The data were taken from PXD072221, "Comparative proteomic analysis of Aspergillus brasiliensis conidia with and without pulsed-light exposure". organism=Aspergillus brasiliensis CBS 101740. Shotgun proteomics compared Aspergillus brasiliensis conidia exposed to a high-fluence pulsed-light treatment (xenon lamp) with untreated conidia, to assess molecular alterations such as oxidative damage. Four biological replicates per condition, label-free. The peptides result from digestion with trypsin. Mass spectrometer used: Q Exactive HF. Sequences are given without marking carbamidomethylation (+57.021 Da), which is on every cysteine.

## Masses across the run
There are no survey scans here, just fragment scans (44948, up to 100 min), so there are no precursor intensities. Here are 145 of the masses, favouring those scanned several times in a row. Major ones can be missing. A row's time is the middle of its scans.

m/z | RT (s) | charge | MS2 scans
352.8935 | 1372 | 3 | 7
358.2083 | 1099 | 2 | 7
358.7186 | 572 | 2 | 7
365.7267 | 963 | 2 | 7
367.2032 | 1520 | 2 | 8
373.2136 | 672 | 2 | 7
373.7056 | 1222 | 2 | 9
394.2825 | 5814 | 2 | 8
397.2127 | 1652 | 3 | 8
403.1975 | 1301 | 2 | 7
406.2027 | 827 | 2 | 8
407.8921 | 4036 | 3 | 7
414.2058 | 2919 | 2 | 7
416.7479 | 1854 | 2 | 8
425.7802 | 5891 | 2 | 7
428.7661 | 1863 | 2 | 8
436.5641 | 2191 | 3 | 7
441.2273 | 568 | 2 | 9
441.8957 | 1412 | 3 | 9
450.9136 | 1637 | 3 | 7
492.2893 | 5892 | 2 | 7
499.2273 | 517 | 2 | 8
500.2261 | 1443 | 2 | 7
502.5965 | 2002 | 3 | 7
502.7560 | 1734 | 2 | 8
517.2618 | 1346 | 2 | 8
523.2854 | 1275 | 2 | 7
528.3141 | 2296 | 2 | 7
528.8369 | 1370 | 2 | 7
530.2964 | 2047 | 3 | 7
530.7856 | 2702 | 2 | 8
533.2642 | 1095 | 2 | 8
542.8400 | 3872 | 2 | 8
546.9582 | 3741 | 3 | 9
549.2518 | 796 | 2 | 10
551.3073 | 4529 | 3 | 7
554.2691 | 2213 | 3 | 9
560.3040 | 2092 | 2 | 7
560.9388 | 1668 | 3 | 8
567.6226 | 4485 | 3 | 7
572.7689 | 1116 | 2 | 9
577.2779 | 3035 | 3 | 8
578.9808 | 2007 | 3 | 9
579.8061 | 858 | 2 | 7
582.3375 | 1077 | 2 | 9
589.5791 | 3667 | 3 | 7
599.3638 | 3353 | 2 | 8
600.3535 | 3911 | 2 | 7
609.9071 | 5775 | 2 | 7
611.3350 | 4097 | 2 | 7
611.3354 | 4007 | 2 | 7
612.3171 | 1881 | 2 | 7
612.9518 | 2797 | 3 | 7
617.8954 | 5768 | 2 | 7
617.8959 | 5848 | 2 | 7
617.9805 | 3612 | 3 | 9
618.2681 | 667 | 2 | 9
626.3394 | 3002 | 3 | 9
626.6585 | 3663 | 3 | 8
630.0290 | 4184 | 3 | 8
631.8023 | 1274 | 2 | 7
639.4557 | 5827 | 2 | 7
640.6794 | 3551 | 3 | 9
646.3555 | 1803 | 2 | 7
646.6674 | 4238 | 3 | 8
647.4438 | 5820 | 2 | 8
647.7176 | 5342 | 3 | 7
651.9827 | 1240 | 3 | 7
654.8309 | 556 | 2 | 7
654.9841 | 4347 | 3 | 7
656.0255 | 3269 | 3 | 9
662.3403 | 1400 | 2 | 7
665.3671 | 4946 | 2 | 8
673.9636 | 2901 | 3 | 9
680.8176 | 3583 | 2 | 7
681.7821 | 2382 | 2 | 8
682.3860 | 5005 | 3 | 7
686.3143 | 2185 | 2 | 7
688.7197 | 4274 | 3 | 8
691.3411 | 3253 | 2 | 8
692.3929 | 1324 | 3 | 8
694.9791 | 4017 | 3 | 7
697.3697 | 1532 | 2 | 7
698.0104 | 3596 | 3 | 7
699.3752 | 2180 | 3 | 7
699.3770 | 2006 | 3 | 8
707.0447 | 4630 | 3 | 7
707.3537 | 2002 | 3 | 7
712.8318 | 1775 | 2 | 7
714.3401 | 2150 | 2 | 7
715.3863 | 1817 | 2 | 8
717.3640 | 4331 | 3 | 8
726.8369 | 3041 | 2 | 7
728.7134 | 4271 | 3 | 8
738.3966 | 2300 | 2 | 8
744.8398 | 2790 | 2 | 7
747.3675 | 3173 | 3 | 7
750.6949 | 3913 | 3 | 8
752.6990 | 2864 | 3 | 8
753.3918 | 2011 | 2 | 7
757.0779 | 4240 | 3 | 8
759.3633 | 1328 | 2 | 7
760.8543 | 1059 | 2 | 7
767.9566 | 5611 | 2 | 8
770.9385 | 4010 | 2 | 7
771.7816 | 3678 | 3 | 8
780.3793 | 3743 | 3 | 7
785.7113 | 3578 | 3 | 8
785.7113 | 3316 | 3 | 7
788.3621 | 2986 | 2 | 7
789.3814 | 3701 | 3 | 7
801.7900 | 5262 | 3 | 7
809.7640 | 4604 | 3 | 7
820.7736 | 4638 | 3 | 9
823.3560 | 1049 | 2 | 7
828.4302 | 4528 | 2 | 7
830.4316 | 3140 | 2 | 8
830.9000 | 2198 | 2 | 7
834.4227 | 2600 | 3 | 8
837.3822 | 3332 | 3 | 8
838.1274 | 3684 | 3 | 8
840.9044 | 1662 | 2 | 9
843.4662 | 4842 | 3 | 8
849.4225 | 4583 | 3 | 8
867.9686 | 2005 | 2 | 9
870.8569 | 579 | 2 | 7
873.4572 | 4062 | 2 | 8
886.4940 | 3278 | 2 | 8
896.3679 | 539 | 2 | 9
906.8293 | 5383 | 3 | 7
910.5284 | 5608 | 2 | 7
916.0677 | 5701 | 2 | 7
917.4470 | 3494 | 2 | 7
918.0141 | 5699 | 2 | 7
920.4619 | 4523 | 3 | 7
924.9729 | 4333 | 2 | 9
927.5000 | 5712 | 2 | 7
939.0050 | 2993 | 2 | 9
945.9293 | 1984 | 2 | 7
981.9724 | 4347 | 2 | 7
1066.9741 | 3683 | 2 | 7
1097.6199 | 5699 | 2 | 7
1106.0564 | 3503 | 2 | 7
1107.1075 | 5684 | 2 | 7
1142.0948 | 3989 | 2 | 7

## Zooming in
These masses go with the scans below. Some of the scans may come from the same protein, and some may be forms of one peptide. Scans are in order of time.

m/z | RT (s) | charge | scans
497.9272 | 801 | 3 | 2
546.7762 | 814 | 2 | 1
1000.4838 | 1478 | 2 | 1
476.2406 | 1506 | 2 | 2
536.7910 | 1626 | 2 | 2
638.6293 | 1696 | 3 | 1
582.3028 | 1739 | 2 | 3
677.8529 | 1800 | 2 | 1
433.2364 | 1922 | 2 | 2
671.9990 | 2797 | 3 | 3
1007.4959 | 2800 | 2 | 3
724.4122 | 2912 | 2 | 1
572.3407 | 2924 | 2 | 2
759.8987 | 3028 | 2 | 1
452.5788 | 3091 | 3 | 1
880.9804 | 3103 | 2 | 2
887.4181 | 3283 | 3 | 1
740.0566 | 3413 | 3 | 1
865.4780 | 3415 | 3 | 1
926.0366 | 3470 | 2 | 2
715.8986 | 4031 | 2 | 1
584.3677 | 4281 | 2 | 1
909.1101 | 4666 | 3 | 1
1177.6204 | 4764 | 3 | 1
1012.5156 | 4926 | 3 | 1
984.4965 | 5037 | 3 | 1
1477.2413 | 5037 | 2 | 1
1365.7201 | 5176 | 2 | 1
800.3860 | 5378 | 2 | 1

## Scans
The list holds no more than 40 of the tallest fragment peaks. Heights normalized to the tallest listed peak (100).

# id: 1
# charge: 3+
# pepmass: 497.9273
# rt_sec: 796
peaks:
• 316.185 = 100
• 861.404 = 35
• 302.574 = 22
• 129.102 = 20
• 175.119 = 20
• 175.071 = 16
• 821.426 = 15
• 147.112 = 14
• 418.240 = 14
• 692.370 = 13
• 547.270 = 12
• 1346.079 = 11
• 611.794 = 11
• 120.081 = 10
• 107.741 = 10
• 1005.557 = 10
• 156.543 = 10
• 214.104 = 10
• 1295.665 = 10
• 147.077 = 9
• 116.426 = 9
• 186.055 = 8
Candidate peptides: {"IREAFEDGRGSVR": "fairly high, 90%"}
Identified fragments: y1 +R 175.12 | y4 +GSV 418.24 | y6^2 +GR 316.19 | y10^2 547.27 | y11^2 +E 611.79 | b7 861.40 | F immonium 120.08

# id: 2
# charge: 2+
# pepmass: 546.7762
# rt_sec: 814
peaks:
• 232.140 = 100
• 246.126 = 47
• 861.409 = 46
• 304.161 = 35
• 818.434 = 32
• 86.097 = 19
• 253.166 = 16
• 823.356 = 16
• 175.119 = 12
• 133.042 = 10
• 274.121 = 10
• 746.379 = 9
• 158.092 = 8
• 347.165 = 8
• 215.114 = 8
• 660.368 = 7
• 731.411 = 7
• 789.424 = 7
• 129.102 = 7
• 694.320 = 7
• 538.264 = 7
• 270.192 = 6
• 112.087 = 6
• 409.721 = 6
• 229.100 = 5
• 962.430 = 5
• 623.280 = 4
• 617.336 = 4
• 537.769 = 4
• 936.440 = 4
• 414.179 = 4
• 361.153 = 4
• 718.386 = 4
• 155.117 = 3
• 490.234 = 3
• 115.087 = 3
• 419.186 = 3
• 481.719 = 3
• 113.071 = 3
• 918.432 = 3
Candidate peptides: {"IREAFEDGR": "high, 99%"}
Identified fragments: y1 +R 175.12 | y2 +G 232.14 | y3 +D 347.17 | y5 +FE 623.28 | y6 +A 694.32 | y7 +E 823.36 | y8^2 +R 490.23 | b2 +IR 270.19 | b5 +EAF 617.34 | b6 +E 746.38 | b7 +D 861.41 | b8 +G 918.43 | y1-NH3 158.09 | y2-NH3 215.11 | y8-NH3 962.43 | y8-NH3^2 481.72 | b2-NH3 253.17 | a6 718.39 | precursor-H2O^2 537.77 | precursor-NH3^2 538.26 | L/I immonium 86.10 | R-NH3 immonium 112.09
Apparently also in the isolation window: CLSALKDER (2+, m/z 546.28): b2 274.12 | y2 304.16 | b3 361.15 | y3 419.19 | y5 660.37 | y7 818.43

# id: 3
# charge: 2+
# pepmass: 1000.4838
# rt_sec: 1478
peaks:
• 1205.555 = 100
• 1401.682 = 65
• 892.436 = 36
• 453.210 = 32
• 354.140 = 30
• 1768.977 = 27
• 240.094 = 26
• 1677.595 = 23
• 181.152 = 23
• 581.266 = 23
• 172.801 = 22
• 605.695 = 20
Candidate peptides: {"QQNVEPVPESPSSSNSSVK": "low, 60%"}
Identified fragments: y12 1205.56 | y14 +PV 1401.68 | b8 892.44 | b2-NH3 240.09 | b3-NH3 354.14 | b4-NH3 453.21 | b5-H2O 581.27

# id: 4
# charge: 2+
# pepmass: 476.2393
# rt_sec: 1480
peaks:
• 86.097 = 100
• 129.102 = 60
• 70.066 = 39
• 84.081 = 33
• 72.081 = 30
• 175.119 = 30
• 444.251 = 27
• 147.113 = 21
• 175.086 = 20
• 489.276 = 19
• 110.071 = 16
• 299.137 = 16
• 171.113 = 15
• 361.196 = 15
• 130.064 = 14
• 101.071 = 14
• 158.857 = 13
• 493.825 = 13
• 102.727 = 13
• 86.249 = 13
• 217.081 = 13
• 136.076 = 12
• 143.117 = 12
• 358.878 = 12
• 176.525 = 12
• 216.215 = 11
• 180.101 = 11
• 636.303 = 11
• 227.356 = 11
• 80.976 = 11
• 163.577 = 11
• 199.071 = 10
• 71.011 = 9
Candidate peptides: no confident match

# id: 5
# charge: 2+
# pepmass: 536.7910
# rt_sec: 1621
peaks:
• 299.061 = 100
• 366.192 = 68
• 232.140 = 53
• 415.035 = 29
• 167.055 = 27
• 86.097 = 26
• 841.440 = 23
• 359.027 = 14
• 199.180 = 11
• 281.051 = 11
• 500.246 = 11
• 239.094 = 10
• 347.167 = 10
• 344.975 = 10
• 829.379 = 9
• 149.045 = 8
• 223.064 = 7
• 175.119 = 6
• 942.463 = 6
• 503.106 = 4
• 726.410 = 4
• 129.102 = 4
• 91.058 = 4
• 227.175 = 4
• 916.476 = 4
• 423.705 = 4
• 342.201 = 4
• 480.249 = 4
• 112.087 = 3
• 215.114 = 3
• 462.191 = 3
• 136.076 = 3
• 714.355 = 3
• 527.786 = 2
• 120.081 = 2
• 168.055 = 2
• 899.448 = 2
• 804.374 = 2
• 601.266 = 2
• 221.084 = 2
Candidate peptides: {"ILDLRDDGR": "high, 99%"}
Identified fragments: y1 +R 175.12 | y2 +G 232.14 | y3 +D 347.17 | y4 +D 462.19 | y6^2 +LR 366.19 | y7^2 +D 423.71 | y8^2 +L 480.25 | b2 +IL 227.18 | b3 +D 342.20 | b6 +LRD 726.41 | b7 +D 841.44 | y2-NH3 215.11 | y5-NH3 601.27 | y6-NH3 714.36 | y7-NH3 829.38 | y8-NH3 942.46 | a2 199.18 | precursor-H2O^2 527.79 | int(DLRD) 500.25 | L/I immonium 86.10 | R-NH3 immonium 112.09

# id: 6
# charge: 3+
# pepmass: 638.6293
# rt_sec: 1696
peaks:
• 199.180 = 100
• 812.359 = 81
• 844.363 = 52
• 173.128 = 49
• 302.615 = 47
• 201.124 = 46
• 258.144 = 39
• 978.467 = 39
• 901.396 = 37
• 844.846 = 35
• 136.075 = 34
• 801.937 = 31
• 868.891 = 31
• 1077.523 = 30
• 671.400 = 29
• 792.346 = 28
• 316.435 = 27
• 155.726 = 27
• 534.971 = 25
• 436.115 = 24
Candidate peptides: not identified

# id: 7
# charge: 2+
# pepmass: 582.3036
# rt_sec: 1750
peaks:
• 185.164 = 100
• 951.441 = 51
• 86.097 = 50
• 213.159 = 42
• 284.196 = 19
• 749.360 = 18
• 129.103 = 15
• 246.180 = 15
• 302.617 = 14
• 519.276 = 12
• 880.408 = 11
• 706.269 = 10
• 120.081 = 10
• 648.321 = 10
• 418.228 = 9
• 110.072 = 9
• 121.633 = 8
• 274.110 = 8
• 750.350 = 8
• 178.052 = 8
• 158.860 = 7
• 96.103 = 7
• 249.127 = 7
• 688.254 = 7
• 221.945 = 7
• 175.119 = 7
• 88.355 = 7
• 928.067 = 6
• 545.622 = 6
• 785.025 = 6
Candidate peptides: {"LVAMTETGDVK": "high, 99%"}
Identified fragments: y2 +VK 246.18 | y4 +GD 418.23 | y5 +T 519.28 | y6 +E 648.32 | y7 +T 749.36 | y8 +M 880.41 | y9 +A 951.44 | b2 +LV 213.16 | b3 +A 284.20 | y1-H2O 129.10 | a2 185.16 | L/I immonium 86.10

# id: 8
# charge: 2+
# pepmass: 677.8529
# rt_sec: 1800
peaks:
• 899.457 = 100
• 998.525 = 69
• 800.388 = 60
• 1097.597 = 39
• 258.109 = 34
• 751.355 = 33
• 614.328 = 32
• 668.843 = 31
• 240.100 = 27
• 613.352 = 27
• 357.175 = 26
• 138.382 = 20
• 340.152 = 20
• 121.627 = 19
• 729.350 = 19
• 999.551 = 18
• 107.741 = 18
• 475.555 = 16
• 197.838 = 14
Candidate peptides: {"QEVVVADEGGPVR": "high, 99%"}
Identified fragments: y6 614.33 | y7 +D 729.35 | y8 +A 800.39 | y9 +V 899.46 | y10 +V 998.53 | y11 +V 1097.60 | b2 +QE 258.11 | b3 +V 357.18 | b2-H2O 240.10 | b3-NH3 340.15 | precursor-H2O^2 668.84

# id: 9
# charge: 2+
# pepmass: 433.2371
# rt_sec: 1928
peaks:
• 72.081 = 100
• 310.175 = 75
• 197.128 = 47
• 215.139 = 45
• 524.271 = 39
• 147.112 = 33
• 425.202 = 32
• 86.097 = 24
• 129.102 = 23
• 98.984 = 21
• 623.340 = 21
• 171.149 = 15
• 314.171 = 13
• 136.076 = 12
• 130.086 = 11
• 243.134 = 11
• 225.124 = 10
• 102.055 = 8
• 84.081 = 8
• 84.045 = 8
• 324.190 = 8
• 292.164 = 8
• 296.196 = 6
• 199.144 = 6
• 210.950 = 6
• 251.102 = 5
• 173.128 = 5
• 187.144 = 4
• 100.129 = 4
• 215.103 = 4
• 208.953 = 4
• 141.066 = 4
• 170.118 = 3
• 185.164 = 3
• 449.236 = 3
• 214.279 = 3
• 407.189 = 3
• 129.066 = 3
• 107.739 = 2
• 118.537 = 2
Candidate peptides: {"ELVVDYK": "high, 99%"}
Identified fragments: y1 +K 147.11 | y2 +Y 310.18 | y3 +D 425.20 | y4 +V 524.27 | y5 +V 623.34 | b2 +EL 243.13 | y1-H2O 129.10 | y1-NH3 130.09 | y2-H2O 292.16 | y3-H2O 407.19 | b2-H2O 225.12 | b3-H2O 324.19 | a1 102.06 | a2 215.14 | int(VV-CO) 171.15 | int(VV) 199.14 | int(VD) 215.10 | int(VVD) 314.17 | V immonium 72.08 | E-H2O immonium 84.05 | K-NH3 immonium 84.08 | L/I immonium 86.10 | Y immonium 136.08

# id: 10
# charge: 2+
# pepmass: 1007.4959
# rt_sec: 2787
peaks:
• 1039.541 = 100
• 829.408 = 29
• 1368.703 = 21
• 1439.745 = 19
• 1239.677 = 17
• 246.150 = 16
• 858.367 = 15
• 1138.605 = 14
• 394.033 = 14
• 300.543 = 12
Candidate peptides: {"AGGNSSTAETVPIPCHFIR": "fairly high, 90%"}
Identified fragments: y6 829.41 | y8 +PI 1039.54 | y9 +V 1138.61 | y10 +T 1239.68 | y11 +E 1368.70 | y12 +A 1439.75 | b10-H2O 858.37

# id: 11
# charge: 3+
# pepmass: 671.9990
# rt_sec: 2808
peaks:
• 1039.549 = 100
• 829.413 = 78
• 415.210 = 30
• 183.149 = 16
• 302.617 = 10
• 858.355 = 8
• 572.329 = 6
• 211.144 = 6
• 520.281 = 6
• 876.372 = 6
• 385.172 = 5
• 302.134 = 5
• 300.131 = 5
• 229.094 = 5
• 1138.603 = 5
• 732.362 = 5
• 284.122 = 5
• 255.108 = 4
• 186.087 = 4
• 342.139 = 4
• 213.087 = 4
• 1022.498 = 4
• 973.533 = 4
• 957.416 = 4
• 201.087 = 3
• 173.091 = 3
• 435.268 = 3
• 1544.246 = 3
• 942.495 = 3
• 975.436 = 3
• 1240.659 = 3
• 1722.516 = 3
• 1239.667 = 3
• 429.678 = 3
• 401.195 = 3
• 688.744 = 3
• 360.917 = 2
The same neutral mass as scan 10, in a different charge state and at about the same time. Recurring here: scan 10's y6, y8 and y10.
Candidate peptides: {"AGGNSSTAETVPIPCHFIR": "high, 99%"}
Identified fragments: y3 +FIR 435.27 | y4 +H 572.33 | y5 +C 732.36 | y6 +P 829.41 | y6^2 415.21 | y7 +I 942.50 | y8 +P 1039.55 | y8^2 520.28 | y10 +TV 1239.67 | b3 +AGG 186.09 | b4 +N 300.13 | b10 876.37 | b11 +V 975.44 | b10-H2O 858.36 | b11-H2O 957.42 | int(TA) 173.09 | int(PI-CO) 183.15 | int(AE) 201.09 | int(PI) 211.14 | int(GGN) 229.09 | int(TAE-H2O) 284.12 | int(TAE) 302.13

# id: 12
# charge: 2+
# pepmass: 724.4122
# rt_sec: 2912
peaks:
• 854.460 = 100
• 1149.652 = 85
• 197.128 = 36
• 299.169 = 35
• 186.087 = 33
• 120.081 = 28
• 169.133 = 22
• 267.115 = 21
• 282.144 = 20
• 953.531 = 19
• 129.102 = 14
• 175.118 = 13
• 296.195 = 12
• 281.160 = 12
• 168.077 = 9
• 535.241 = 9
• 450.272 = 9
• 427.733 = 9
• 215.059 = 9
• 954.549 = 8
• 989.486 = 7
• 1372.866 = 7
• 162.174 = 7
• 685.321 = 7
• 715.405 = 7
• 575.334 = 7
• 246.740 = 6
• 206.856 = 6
Candidate peptides: {"QGLPVVPQGHLFR": "fairly high, 90%"}
Identified fragments: y1 +R 175.12 | y7 854.46 | y7^2 427.73 | y8 +V 953.53 | y10 +PV 1149.65 | y10^2 575.33 | b2 +QG 186.09 | b3 +L 299.17 | b2-H2O 168.08 | b3-H2O 281.16 | b3-NH3 282.14 | precursor-H2O^2 715.41 | int(PV-CO) 169.13 | int(PV) 197.13 | int(PVV) 296.20 | F immonium 120.08

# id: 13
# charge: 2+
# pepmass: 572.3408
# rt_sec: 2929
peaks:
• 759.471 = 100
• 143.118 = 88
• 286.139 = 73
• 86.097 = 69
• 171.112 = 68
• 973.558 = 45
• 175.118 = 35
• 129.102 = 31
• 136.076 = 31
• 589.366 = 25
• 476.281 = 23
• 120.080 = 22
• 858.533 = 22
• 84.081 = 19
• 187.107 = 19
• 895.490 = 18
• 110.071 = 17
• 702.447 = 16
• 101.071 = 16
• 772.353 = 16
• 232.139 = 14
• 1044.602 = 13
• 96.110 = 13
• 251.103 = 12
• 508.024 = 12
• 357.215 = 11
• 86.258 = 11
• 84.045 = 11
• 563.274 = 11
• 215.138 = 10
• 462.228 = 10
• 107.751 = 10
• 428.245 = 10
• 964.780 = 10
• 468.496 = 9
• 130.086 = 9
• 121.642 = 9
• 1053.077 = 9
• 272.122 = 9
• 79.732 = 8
Candidate peptides: {"VADVGLITTVR": "high, 99%"}
Identified fragments: y1 +R 175.12 | y4 +TTV 476.28 | y5 +I 589.37 | y6 +L 702.45 | y7 +G 759.47 | y8 +V 858.53 | y9 +D 973.56 | y10 +A 1044.60 | b2 +VA 171.11 | b3 +D 286.14 | a2 143.12 | int(IT) 215.14 | int(DVG) 272.12 | L/I immonium 86.10

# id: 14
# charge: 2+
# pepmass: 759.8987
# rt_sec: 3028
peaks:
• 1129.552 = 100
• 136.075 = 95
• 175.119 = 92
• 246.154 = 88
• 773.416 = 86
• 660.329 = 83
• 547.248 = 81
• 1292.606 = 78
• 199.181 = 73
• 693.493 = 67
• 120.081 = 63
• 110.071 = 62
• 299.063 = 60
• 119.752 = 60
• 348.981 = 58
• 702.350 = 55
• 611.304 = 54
Candidate peptides: {"ILYNNQLLADDAR": "high, 99%"}
Identified fragments: y1 +R 175.12 | y2 +A 246.15 | y5 +ADD 547.25 | y6 +L 660.33 | y7 +L 773.42 | y10 +NNQ 1129.55 | y11 +Y 1292.61 | a2 199.18 | Y immonium 136.08

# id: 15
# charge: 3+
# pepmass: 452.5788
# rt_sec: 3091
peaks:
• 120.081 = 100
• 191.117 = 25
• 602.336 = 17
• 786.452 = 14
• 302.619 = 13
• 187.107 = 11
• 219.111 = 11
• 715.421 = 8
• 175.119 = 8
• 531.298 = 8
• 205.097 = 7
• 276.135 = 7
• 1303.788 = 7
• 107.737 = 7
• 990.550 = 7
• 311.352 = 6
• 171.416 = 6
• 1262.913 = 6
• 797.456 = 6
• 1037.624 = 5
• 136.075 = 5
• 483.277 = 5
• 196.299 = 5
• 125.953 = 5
Candidate peptides: {"FAFGFALANNRK": "high, 99%"}
Identified fragments: y4 531.30 | y5 +A 602.34 | y6 +L 715.42 | y7 +A 786.45 | y9 +GF 990.55 | b2 +FA 219.11 | a2 191.12 | int(FG) 205.10 | int(AFG) 276.14 | F immonium 120.08

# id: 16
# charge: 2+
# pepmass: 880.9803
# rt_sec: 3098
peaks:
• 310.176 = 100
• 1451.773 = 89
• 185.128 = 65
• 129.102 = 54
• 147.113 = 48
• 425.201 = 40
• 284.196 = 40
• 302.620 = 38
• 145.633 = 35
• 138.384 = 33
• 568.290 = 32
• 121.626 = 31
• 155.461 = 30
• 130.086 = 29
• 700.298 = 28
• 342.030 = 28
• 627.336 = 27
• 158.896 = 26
Relative to scan 9, the neutral mass is about 895.49 Da heavier. The peaks in common include scan 9's y1, y2 and y3.
Candidate peptides: {"ALVINDGGRELVVDYK": "fairly high, 90%"}
Identified fragments: y1 +K 147.11 | y2 +Y 310.18 | y3 +D 425.20 | b2 +AL 185.13 | b3 +V 284.20 | b14 1451.77 | y1-H2O 129.10 | y1-NH3 130.09

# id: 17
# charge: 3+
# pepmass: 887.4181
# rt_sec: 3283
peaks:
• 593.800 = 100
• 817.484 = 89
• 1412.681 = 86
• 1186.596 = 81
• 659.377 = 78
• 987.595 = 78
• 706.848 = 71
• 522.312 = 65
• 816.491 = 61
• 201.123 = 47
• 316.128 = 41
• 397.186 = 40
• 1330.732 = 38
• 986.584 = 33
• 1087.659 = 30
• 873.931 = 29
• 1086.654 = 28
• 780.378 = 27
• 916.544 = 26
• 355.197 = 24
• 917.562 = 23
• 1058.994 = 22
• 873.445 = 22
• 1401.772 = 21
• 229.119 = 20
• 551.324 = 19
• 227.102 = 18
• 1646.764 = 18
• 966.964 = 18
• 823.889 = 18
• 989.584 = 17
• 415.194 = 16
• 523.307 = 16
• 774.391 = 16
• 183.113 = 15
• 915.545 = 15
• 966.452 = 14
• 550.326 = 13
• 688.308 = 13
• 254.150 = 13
Candidate peptides: {"EVWEGQGEVSFPEPSEVDHPLHR": "high, 99%"}
Identified fragments: y4 522.31 | y5 +H 659.38 | y6 +D 774.39 | y10 1186.60 | y10^2 593.80 | y12 +PE 1412.68 | y12^2 706.85 | y13^2 +F 780.38 | y14 +S 1646.76 | y14^2 823.89 | y15^2 +V 873.45 | y17^2 +GE 966.45 | y19^2 +GQ 1058.99 | b2 +EV 229.12 | b3 +W 415.19 | b3-H2O 397.19 | a2 201.12 | int(PE) 227.10 | int(WE) 316.13

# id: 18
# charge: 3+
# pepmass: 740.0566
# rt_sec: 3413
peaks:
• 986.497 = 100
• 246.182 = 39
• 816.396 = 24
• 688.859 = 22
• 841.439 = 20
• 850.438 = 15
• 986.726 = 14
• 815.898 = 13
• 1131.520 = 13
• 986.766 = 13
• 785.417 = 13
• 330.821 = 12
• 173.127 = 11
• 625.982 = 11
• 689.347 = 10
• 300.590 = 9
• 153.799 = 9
Candidate peptides: {"ILDLRDDGRLVAMTETGDVK isolated at M+1": "low, 60%"}
Identified fragments: y2 +VK 246.18 | y13^2 688.86 | b7 841.44 | b14^2 785.42 | b18^2 986.50

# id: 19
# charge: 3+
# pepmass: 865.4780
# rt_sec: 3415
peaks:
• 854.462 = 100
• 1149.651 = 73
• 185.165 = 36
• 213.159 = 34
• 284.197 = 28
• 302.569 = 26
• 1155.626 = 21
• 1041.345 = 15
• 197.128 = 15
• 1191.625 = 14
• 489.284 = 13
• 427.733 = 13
Candidate peptides: {"LVAMTETGDVKQGLPVVPQGHLFR isolated at M+2": "low, 60%"}
Identified fragments: y7 854.46 | y7^2 427.73 | y10 +PVV 1149.65 | b2 +LV 213.16 | b3 +A 284.20 | a2 185.17 | int(PV) 197.13

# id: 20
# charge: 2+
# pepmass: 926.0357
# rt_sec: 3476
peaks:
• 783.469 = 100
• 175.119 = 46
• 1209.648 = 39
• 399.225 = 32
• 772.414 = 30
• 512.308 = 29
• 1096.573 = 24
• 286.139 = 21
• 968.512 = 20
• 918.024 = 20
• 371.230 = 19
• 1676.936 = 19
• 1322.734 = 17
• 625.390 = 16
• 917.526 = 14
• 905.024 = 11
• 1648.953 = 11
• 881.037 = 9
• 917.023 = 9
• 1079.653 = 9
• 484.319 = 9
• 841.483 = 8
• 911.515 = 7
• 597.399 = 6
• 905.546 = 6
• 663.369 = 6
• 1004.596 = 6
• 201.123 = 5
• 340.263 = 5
Candidate peptides: {"IGDILILQGRPCQVIR": "fairly high, 90%"}
Identified fragments: y1 +R 175.12 | y6 772.41 | y13^2 783.47 | b3 +IGD 286.14 | b4 +I 399.23 | b5 +L 512.31 | b6 +I 625.39 | b10 1079.65 | b15 1676.94 | y8-NH3 968.51 | y9-NH3 1096.57 | y10-NH3 1209.65 | y11-NH3 1322.73 | b9-H2O 905.55 | a4 371.23 | a6 597.40 | a15 1648.95 | precursor-H2O^2 917.02 | precursor-NH3^2 917.53 | precursor-NH3^2 13C 918.02

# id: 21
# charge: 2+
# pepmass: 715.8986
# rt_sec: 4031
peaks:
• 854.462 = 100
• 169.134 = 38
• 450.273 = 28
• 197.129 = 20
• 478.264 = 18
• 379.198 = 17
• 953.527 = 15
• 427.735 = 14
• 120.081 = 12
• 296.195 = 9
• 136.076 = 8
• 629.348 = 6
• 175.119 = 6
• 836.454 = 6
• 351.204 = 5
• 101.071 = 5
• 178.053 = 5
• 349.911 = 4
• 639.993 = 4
Compared with scan 12, the neutral mass is about 17.03 Da lighter. The peaks in common include scan 12's y1, y7, y7^2 and y8.
Candidate peptides: {"(-17.03)-QGLPVVPQGHLFR": "fairly high, 90%"}
Identified fragments: y1 +R 175.12 | y5 629.35 | y7 +PQ 854.46 | y7^2 427.74 | y8 +V 953.53 | b4 379.20 | b5 +V 478.26 | a4 351.20 | a5 450.27 | int(PV-CO) 169.13 | int(PV) 197.13 | int(PVV) 296.20 | Q immonium 101.07 | F immonium 120.08

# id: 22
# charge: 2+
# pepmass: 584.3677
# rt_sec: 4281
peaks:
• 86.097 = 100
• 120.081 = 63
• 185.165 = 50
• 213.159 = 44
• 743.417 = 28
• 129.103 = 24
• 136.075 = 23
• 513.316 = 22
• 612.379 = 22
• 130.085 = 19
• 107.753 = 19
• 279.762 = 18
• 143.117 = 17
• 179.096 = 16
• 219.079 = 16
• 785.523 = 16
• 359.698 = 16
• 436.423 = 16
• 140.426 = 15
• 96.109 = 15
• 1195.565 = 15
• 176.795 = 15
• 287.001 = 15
Candidate peptides: {"LVIVMVGLPAR": "fairly high, 90%"}
Identified fragments: y5 513.32 | y6 +V 612.38 | y7 +M 743.42 | b2 +LV 213.16 | a2 185.17 | L/I immonium 86.10

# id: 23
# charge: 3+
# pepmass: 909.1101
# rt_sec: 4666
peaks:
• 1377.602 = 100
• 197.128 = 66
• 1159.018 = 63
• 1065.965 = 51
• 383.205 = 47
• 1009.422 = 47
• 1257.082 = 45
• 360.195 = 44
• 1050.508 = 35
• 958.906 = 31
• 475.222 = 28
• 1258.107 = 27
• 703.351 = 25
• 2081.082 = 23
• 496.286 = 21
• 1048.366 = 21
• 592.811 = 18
Candidate peptides: {"IVPVWLTGESEHPDDTVFLDDQGR": "fairly high, 90%"}
Identified fragments: y3 +QGR 360.20 | y4 +D 475.22 | y9 1050.51 | y12 +PDD 1377.60 | y17^2 958.91 | y18^2 +T 1009.42 | y19^2 +L 1065.97 | y20^2 +W 1159.02 | y22^2 +PV 1257.08 | int(VP) 197.13 | int(PVW) 383.21 | int(PVWL) 496.29

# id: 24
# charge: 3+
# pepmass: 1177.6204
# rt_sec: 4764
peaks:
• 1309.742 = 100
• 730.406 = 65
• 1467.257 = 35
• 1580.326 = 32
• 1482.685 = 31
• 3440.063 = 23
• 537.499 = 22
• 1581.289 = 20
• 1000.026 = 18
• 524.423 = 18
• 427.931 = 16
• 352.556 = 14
Candidate peptides: {"WSHTLVGWTGEVEPVQETAIPLQQIPINTSAK isolated at M+1": "low, 60%"}
Identified fragments: y7 730.41 | y12 1309.74 | b13 1482.69

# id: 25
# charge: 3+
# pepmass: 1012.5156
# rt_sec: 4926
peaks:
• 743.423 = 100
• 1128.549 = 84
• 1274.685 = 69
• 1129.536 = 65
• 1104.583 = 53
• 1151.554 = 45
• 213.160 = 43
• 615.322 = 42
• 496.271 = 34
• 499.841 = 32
Candidate peptides: {"VLGFDSNSAGVDAYGAHVAVDVFPIGIDTK isolated at M+1": "low, 60%"}
Identified fragments: y7 743.42 | y10 +DVF 1104.58 | y12 +AV 1274.69 | b2 +VL 213.16

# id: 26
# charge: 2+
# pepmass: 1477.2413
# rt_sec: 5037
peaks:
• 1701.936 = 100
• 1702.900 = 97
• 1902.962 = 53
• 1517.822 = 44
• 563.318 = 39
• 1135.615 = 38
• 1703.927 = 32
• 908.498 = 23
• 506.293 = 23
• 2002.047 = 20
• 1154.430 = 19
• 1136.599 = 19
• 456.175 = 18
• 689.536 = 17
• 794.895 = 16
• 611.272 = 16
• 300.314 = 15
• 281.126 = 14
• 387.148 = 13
Candidate peptides: {"ELQEESSFVSNPSPSVVVQTMLGPVYK isolated at M+2": "fairly high, 90%"}
Identified fragments: y4 506.29 | y5 +G 563.32 | y8 +TML 908.50 | y10 +VQ 1135.62 | y14 1517.82 | y16 +PS 1701.94 | y18 +SN 1902.96 | y19 +V 2002.05 | b5-H2O 611.27 | int(QEE) 387.15

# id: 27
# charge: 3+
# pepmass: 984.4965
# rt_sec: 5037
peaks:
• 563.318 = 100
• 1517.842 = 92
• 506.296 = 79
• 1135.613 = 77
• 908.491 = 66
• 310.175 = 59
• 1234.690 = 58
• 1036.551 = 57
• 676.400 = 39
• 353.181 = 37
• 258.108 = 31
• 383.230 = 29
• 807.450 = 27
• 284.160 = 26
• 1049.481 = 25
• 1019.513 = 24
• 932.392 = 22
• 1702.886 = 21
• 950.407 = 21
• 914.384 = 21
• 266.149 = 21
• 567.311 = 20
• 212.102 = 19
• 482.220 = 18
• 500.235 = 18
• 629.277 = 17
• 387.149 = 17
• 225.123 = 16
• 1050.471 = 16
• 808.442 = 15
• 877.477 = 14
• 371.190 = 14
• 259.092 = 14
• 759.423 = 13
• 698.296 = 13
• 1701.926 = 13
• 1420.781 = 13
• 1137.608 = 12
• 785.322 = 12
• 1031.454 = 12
Candidate peptides: {"ELQEESSFVSNPSPSVVVQTMLGPVYK": "high, 99%"}
Identified fragments: y2 +YK 310.18 | y4 +PV 506.30 | y5 +G 563.32 | y6 +L 676.40 | y7 +M 807.45 | y8 +T 908.49 | y9 +Q 1036.55 | y10 +V 1135.61 | y11 +V 1234.69 | y13 +SV 1420.78 | y14 +P 1517.84 | y14^2 759.42 | y16 +PS 1701.93 | b3 +ELQ 371.19 | b4 +E 500.24 | b5 +E 629.28 | b8 +SSF 950.41 | b9 +V 1049.48 | y9-NH3 1019.51 | b2-H2O 225.12 | b3-H2O 353.18 | b4-H2O 482.22 | b6-H2O 698.30 | b7-H2O 785.32 | b8-H2O 932.39 | b9-H2O 1031.45 | int(NP) 212.10 | int(QE) 258.11 | int(EE) 259.09 | int(PSV-H2O) 266.15 | int(PSV) 284.16 | int(PSVV) 383.23 | int(QEE) 387.15 | int(PSPSVV) 567.31

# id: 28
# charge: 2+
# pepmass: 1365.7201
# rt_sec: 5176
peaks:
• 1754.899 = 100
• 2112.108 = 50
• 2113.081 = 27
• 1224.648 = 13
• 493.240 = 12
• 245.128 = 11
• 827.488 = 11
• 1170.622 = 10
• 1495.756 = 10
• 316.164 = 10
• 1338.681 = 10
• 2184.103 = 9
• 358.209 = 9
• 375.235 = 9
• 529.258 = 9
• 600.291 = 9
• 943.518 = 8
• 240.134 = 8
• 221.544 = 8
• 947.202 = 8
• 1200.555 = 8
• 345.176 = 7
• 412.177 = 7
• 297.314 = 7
Candidate peptides: {"TTASSVAPFIPNMLEIDDEPLITVR isolated at M+1": "low, 60%"}
Identified fragments: y3 +TVR 375.24 | y7 827.49 | y10 +IDD 1170.62 | y15 1754.90 | y18 +PFI 2112.11 | y3-NH3 358.21 | b6-H2O 529.26 | b7-H2O 600.29 | int(PF) 245.13 | int(APF) 316.16 | int(ASSV) 345.18

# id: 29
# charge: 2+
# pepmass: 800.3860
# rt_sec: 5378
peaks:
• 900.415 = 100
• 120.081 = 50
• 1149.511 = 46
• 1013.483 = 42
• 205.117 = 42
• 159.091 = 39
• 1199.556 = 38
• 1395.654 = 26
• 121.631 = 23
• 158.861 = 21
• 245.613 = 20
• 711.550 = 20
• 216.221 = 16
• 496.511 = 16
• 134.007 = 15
Candidate peptides: {"EASLWLGPTGDVFSV plus a sodium ion in place of a proton (+21.982 Da), site not determined": "low, 40%"}
Identified fragments: y2 +SV 205.12 | y9 900.42 | y10 +L 1013.48 | y11 +W 1199.56 | b11 1149.51 | b13 +VF 1395.65 | F immonium 120.08 | W immonium 159.09

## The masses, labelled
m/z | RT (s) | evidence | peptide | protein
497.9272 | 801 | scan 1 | IREAFEDGRGSVR | Translation initiation factor 5A-like N-terminal domain-containing protein (A0A1L9ULJ6)
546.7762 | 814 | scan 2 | IREAFEDGR | Translation initiation factor 5A-like N-terminal domain-containing protein (A0A1L9ULJ6)
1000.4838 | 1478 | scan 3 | QQNVEPVPESPSSSNSSVK (uncertain) | Translation initiation factor 5A-like N-terminal domain-containing protein (A0A1L9ULJ6), if the peptide is right
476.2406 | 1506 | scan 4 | not assigned | -
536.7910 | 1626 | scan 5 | ILDLRDDGR | Translation initiation factor 5A-like N-terminal domain-containing protein (A0A1L9ULJ6)
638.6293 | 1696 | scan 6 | not assigned | -
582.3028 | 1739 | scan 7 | LVAMTETGDVK | Translation initiation factor 5A-like N-terminal domain-containing protein (A0A1L9ULJ6)
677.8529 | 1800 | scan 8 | QEVVVADEGGPVR | Translation initiation factor 5A-like N-terminal domain-containing protein (A0A1L9ULJ6)
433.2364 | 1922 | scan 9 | ELVVDYK | Translation initiation factor 5A-like N-terminal domain-containing protein (A0A1L9ULJ6)
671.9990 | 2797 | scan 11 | AGGNSSTAETVPIPCHFIR | Translation initiation factor 5A-like N-terminal domain-containing protein (A0A1L9ULJ6)
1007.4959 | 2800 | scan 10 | AGGNSSTAETVPIPCHFIR | Translation initiation factor 5A-like N-terminal domain-containing protein (A0A1L9ULJ6)
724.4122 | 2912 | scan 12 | QGLPVVPQGHLFR | Translation initiation factor 5A-like N-terminal domain-containing protein (A0A1L9ULJ6)
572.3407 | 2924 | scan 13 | VADVGLITTVR | Uncharacterized protein (A0A1L9V3G8)
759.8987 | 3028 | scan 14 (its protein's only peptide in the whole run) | ILYNNQLLADDAR | DNA damage-inducible protein 1 (A0A1L9UL12) (rests on one peptide)
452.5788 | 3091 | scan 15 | FAFGFALANNRK | Isocitrate dehydrogenase [NAD] subunit 1, mitochondrial (A0A1L9UGJ5)
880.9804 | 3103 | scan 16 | ALVINDGGRELVVDYK | Translation initiation factor 5A-like N-terminal domain-containing protein (A0A1L9ULJ6)
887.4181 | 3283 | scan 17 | EVWEGQGEVSFPEPSEVDHPLHR | Acetoacetate decarboxylase (A0A1L9U340)
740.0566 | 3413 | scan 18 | ILDLRDDGRLVAMTETGDVK isolated at M+1 (uncertain) | Translation initiation factor 5A-like N-terminal domain-containing protein (A0A1L9ULJ6), if the peptide is right
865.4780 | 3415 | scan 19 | LVAMTETGDVKQGLPVVPQGHLFR isolated at M+2 (uncertain) | Translation initiation factor 5A-like N-terminal domain-containing protein (A0A1L9ULJ6), if the peptide is right
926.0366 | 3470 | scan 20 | IGDILILQGRPCQVIR | Translation initiation factor 5A-like N-terminal domain-containing protein (A0A1L9ULJ6)
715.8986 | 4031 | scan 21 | (-17.03)-QGLPVVPQGHLFR | Translation initiation factor 5A-like N-terminal domain-containing protein (A0A1L9ULJ6)
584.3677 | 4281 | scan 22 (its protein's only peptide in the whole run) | LVIVMVGLPAR | 6-phosphofructo-2-kinase domain-containing protein (A0A1L9UNB2) (rests on one peptide)
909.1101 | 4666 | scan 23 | IVPVWLTGESEHPDDTVFLDDQGR | Uncharacterized protein (A0A1L9V3G8)
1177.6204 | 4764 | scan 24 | WSHTLVGWTGEVEPVQETAIPLQQIPINTSAK isolated at M+1 (uncertain) | Uncharacterized protein (A0A1L9V3G8), if the peptide is right
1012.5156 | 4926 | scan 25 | VLGFDSNSAGVDAYGAHVAVDVFPIGIDTK isolated at M+1 (uncertain) | Uncharacterized protein (A0A1L9V3G8), if the peptide is right
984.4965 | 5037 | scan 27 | ELQEESSFVSNPSPSVVVQTMLGPVYK | Translation initiation factor 5A-like N-terminal domain-containing protein (A0A1L9ULJ6)
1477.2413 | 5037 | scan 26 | ELQEESSFVSNPSPSVVVQTMLGPVYK isolated at M+2 | Translation initiation factor 5A-like N-terminal domain-containing protein (A0A1L9ULJ6)
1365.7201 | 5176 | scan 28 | TTASSVAPFIPNMLEIDDEPLITVR isolated at M+1 (uncertain) | Acetoacetate decarboxylase (A0A1L9U340), if the peptide is right
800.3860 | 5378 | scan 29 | EASLWLGPTGDVFSV and a sodium ion in place of a proton (+21.982 Da), position not fixed by the fragments (only a guess) | Acetoacetate decarboxylase (A0A1L9U340), if the peptide is right

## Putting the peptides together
- Scans 1, 2, 5, 7, 8, 9, 10, 11, 12, 16, 20, 21, 26 and 27: 11 peptides of Translation initiation factor 5A-like N-terminal domain-containing protein (ASPBRDRAFT_29489, A0A1L9ULJ6). These scans cover residues 356-368, 384-418, 439-465, 469-501 and 503-531 of its 538 residues. Scans 3, 18 and 19 may belong here too.
- Scans 13 and 23: 2 peptides of Uncharacterized protein (ASPBRDRAFT_113156, A0A1L9V3G8). These scans cover residues 228-251 and 531-541 of its 918 residues. Scans 24 and 25 may belong here too.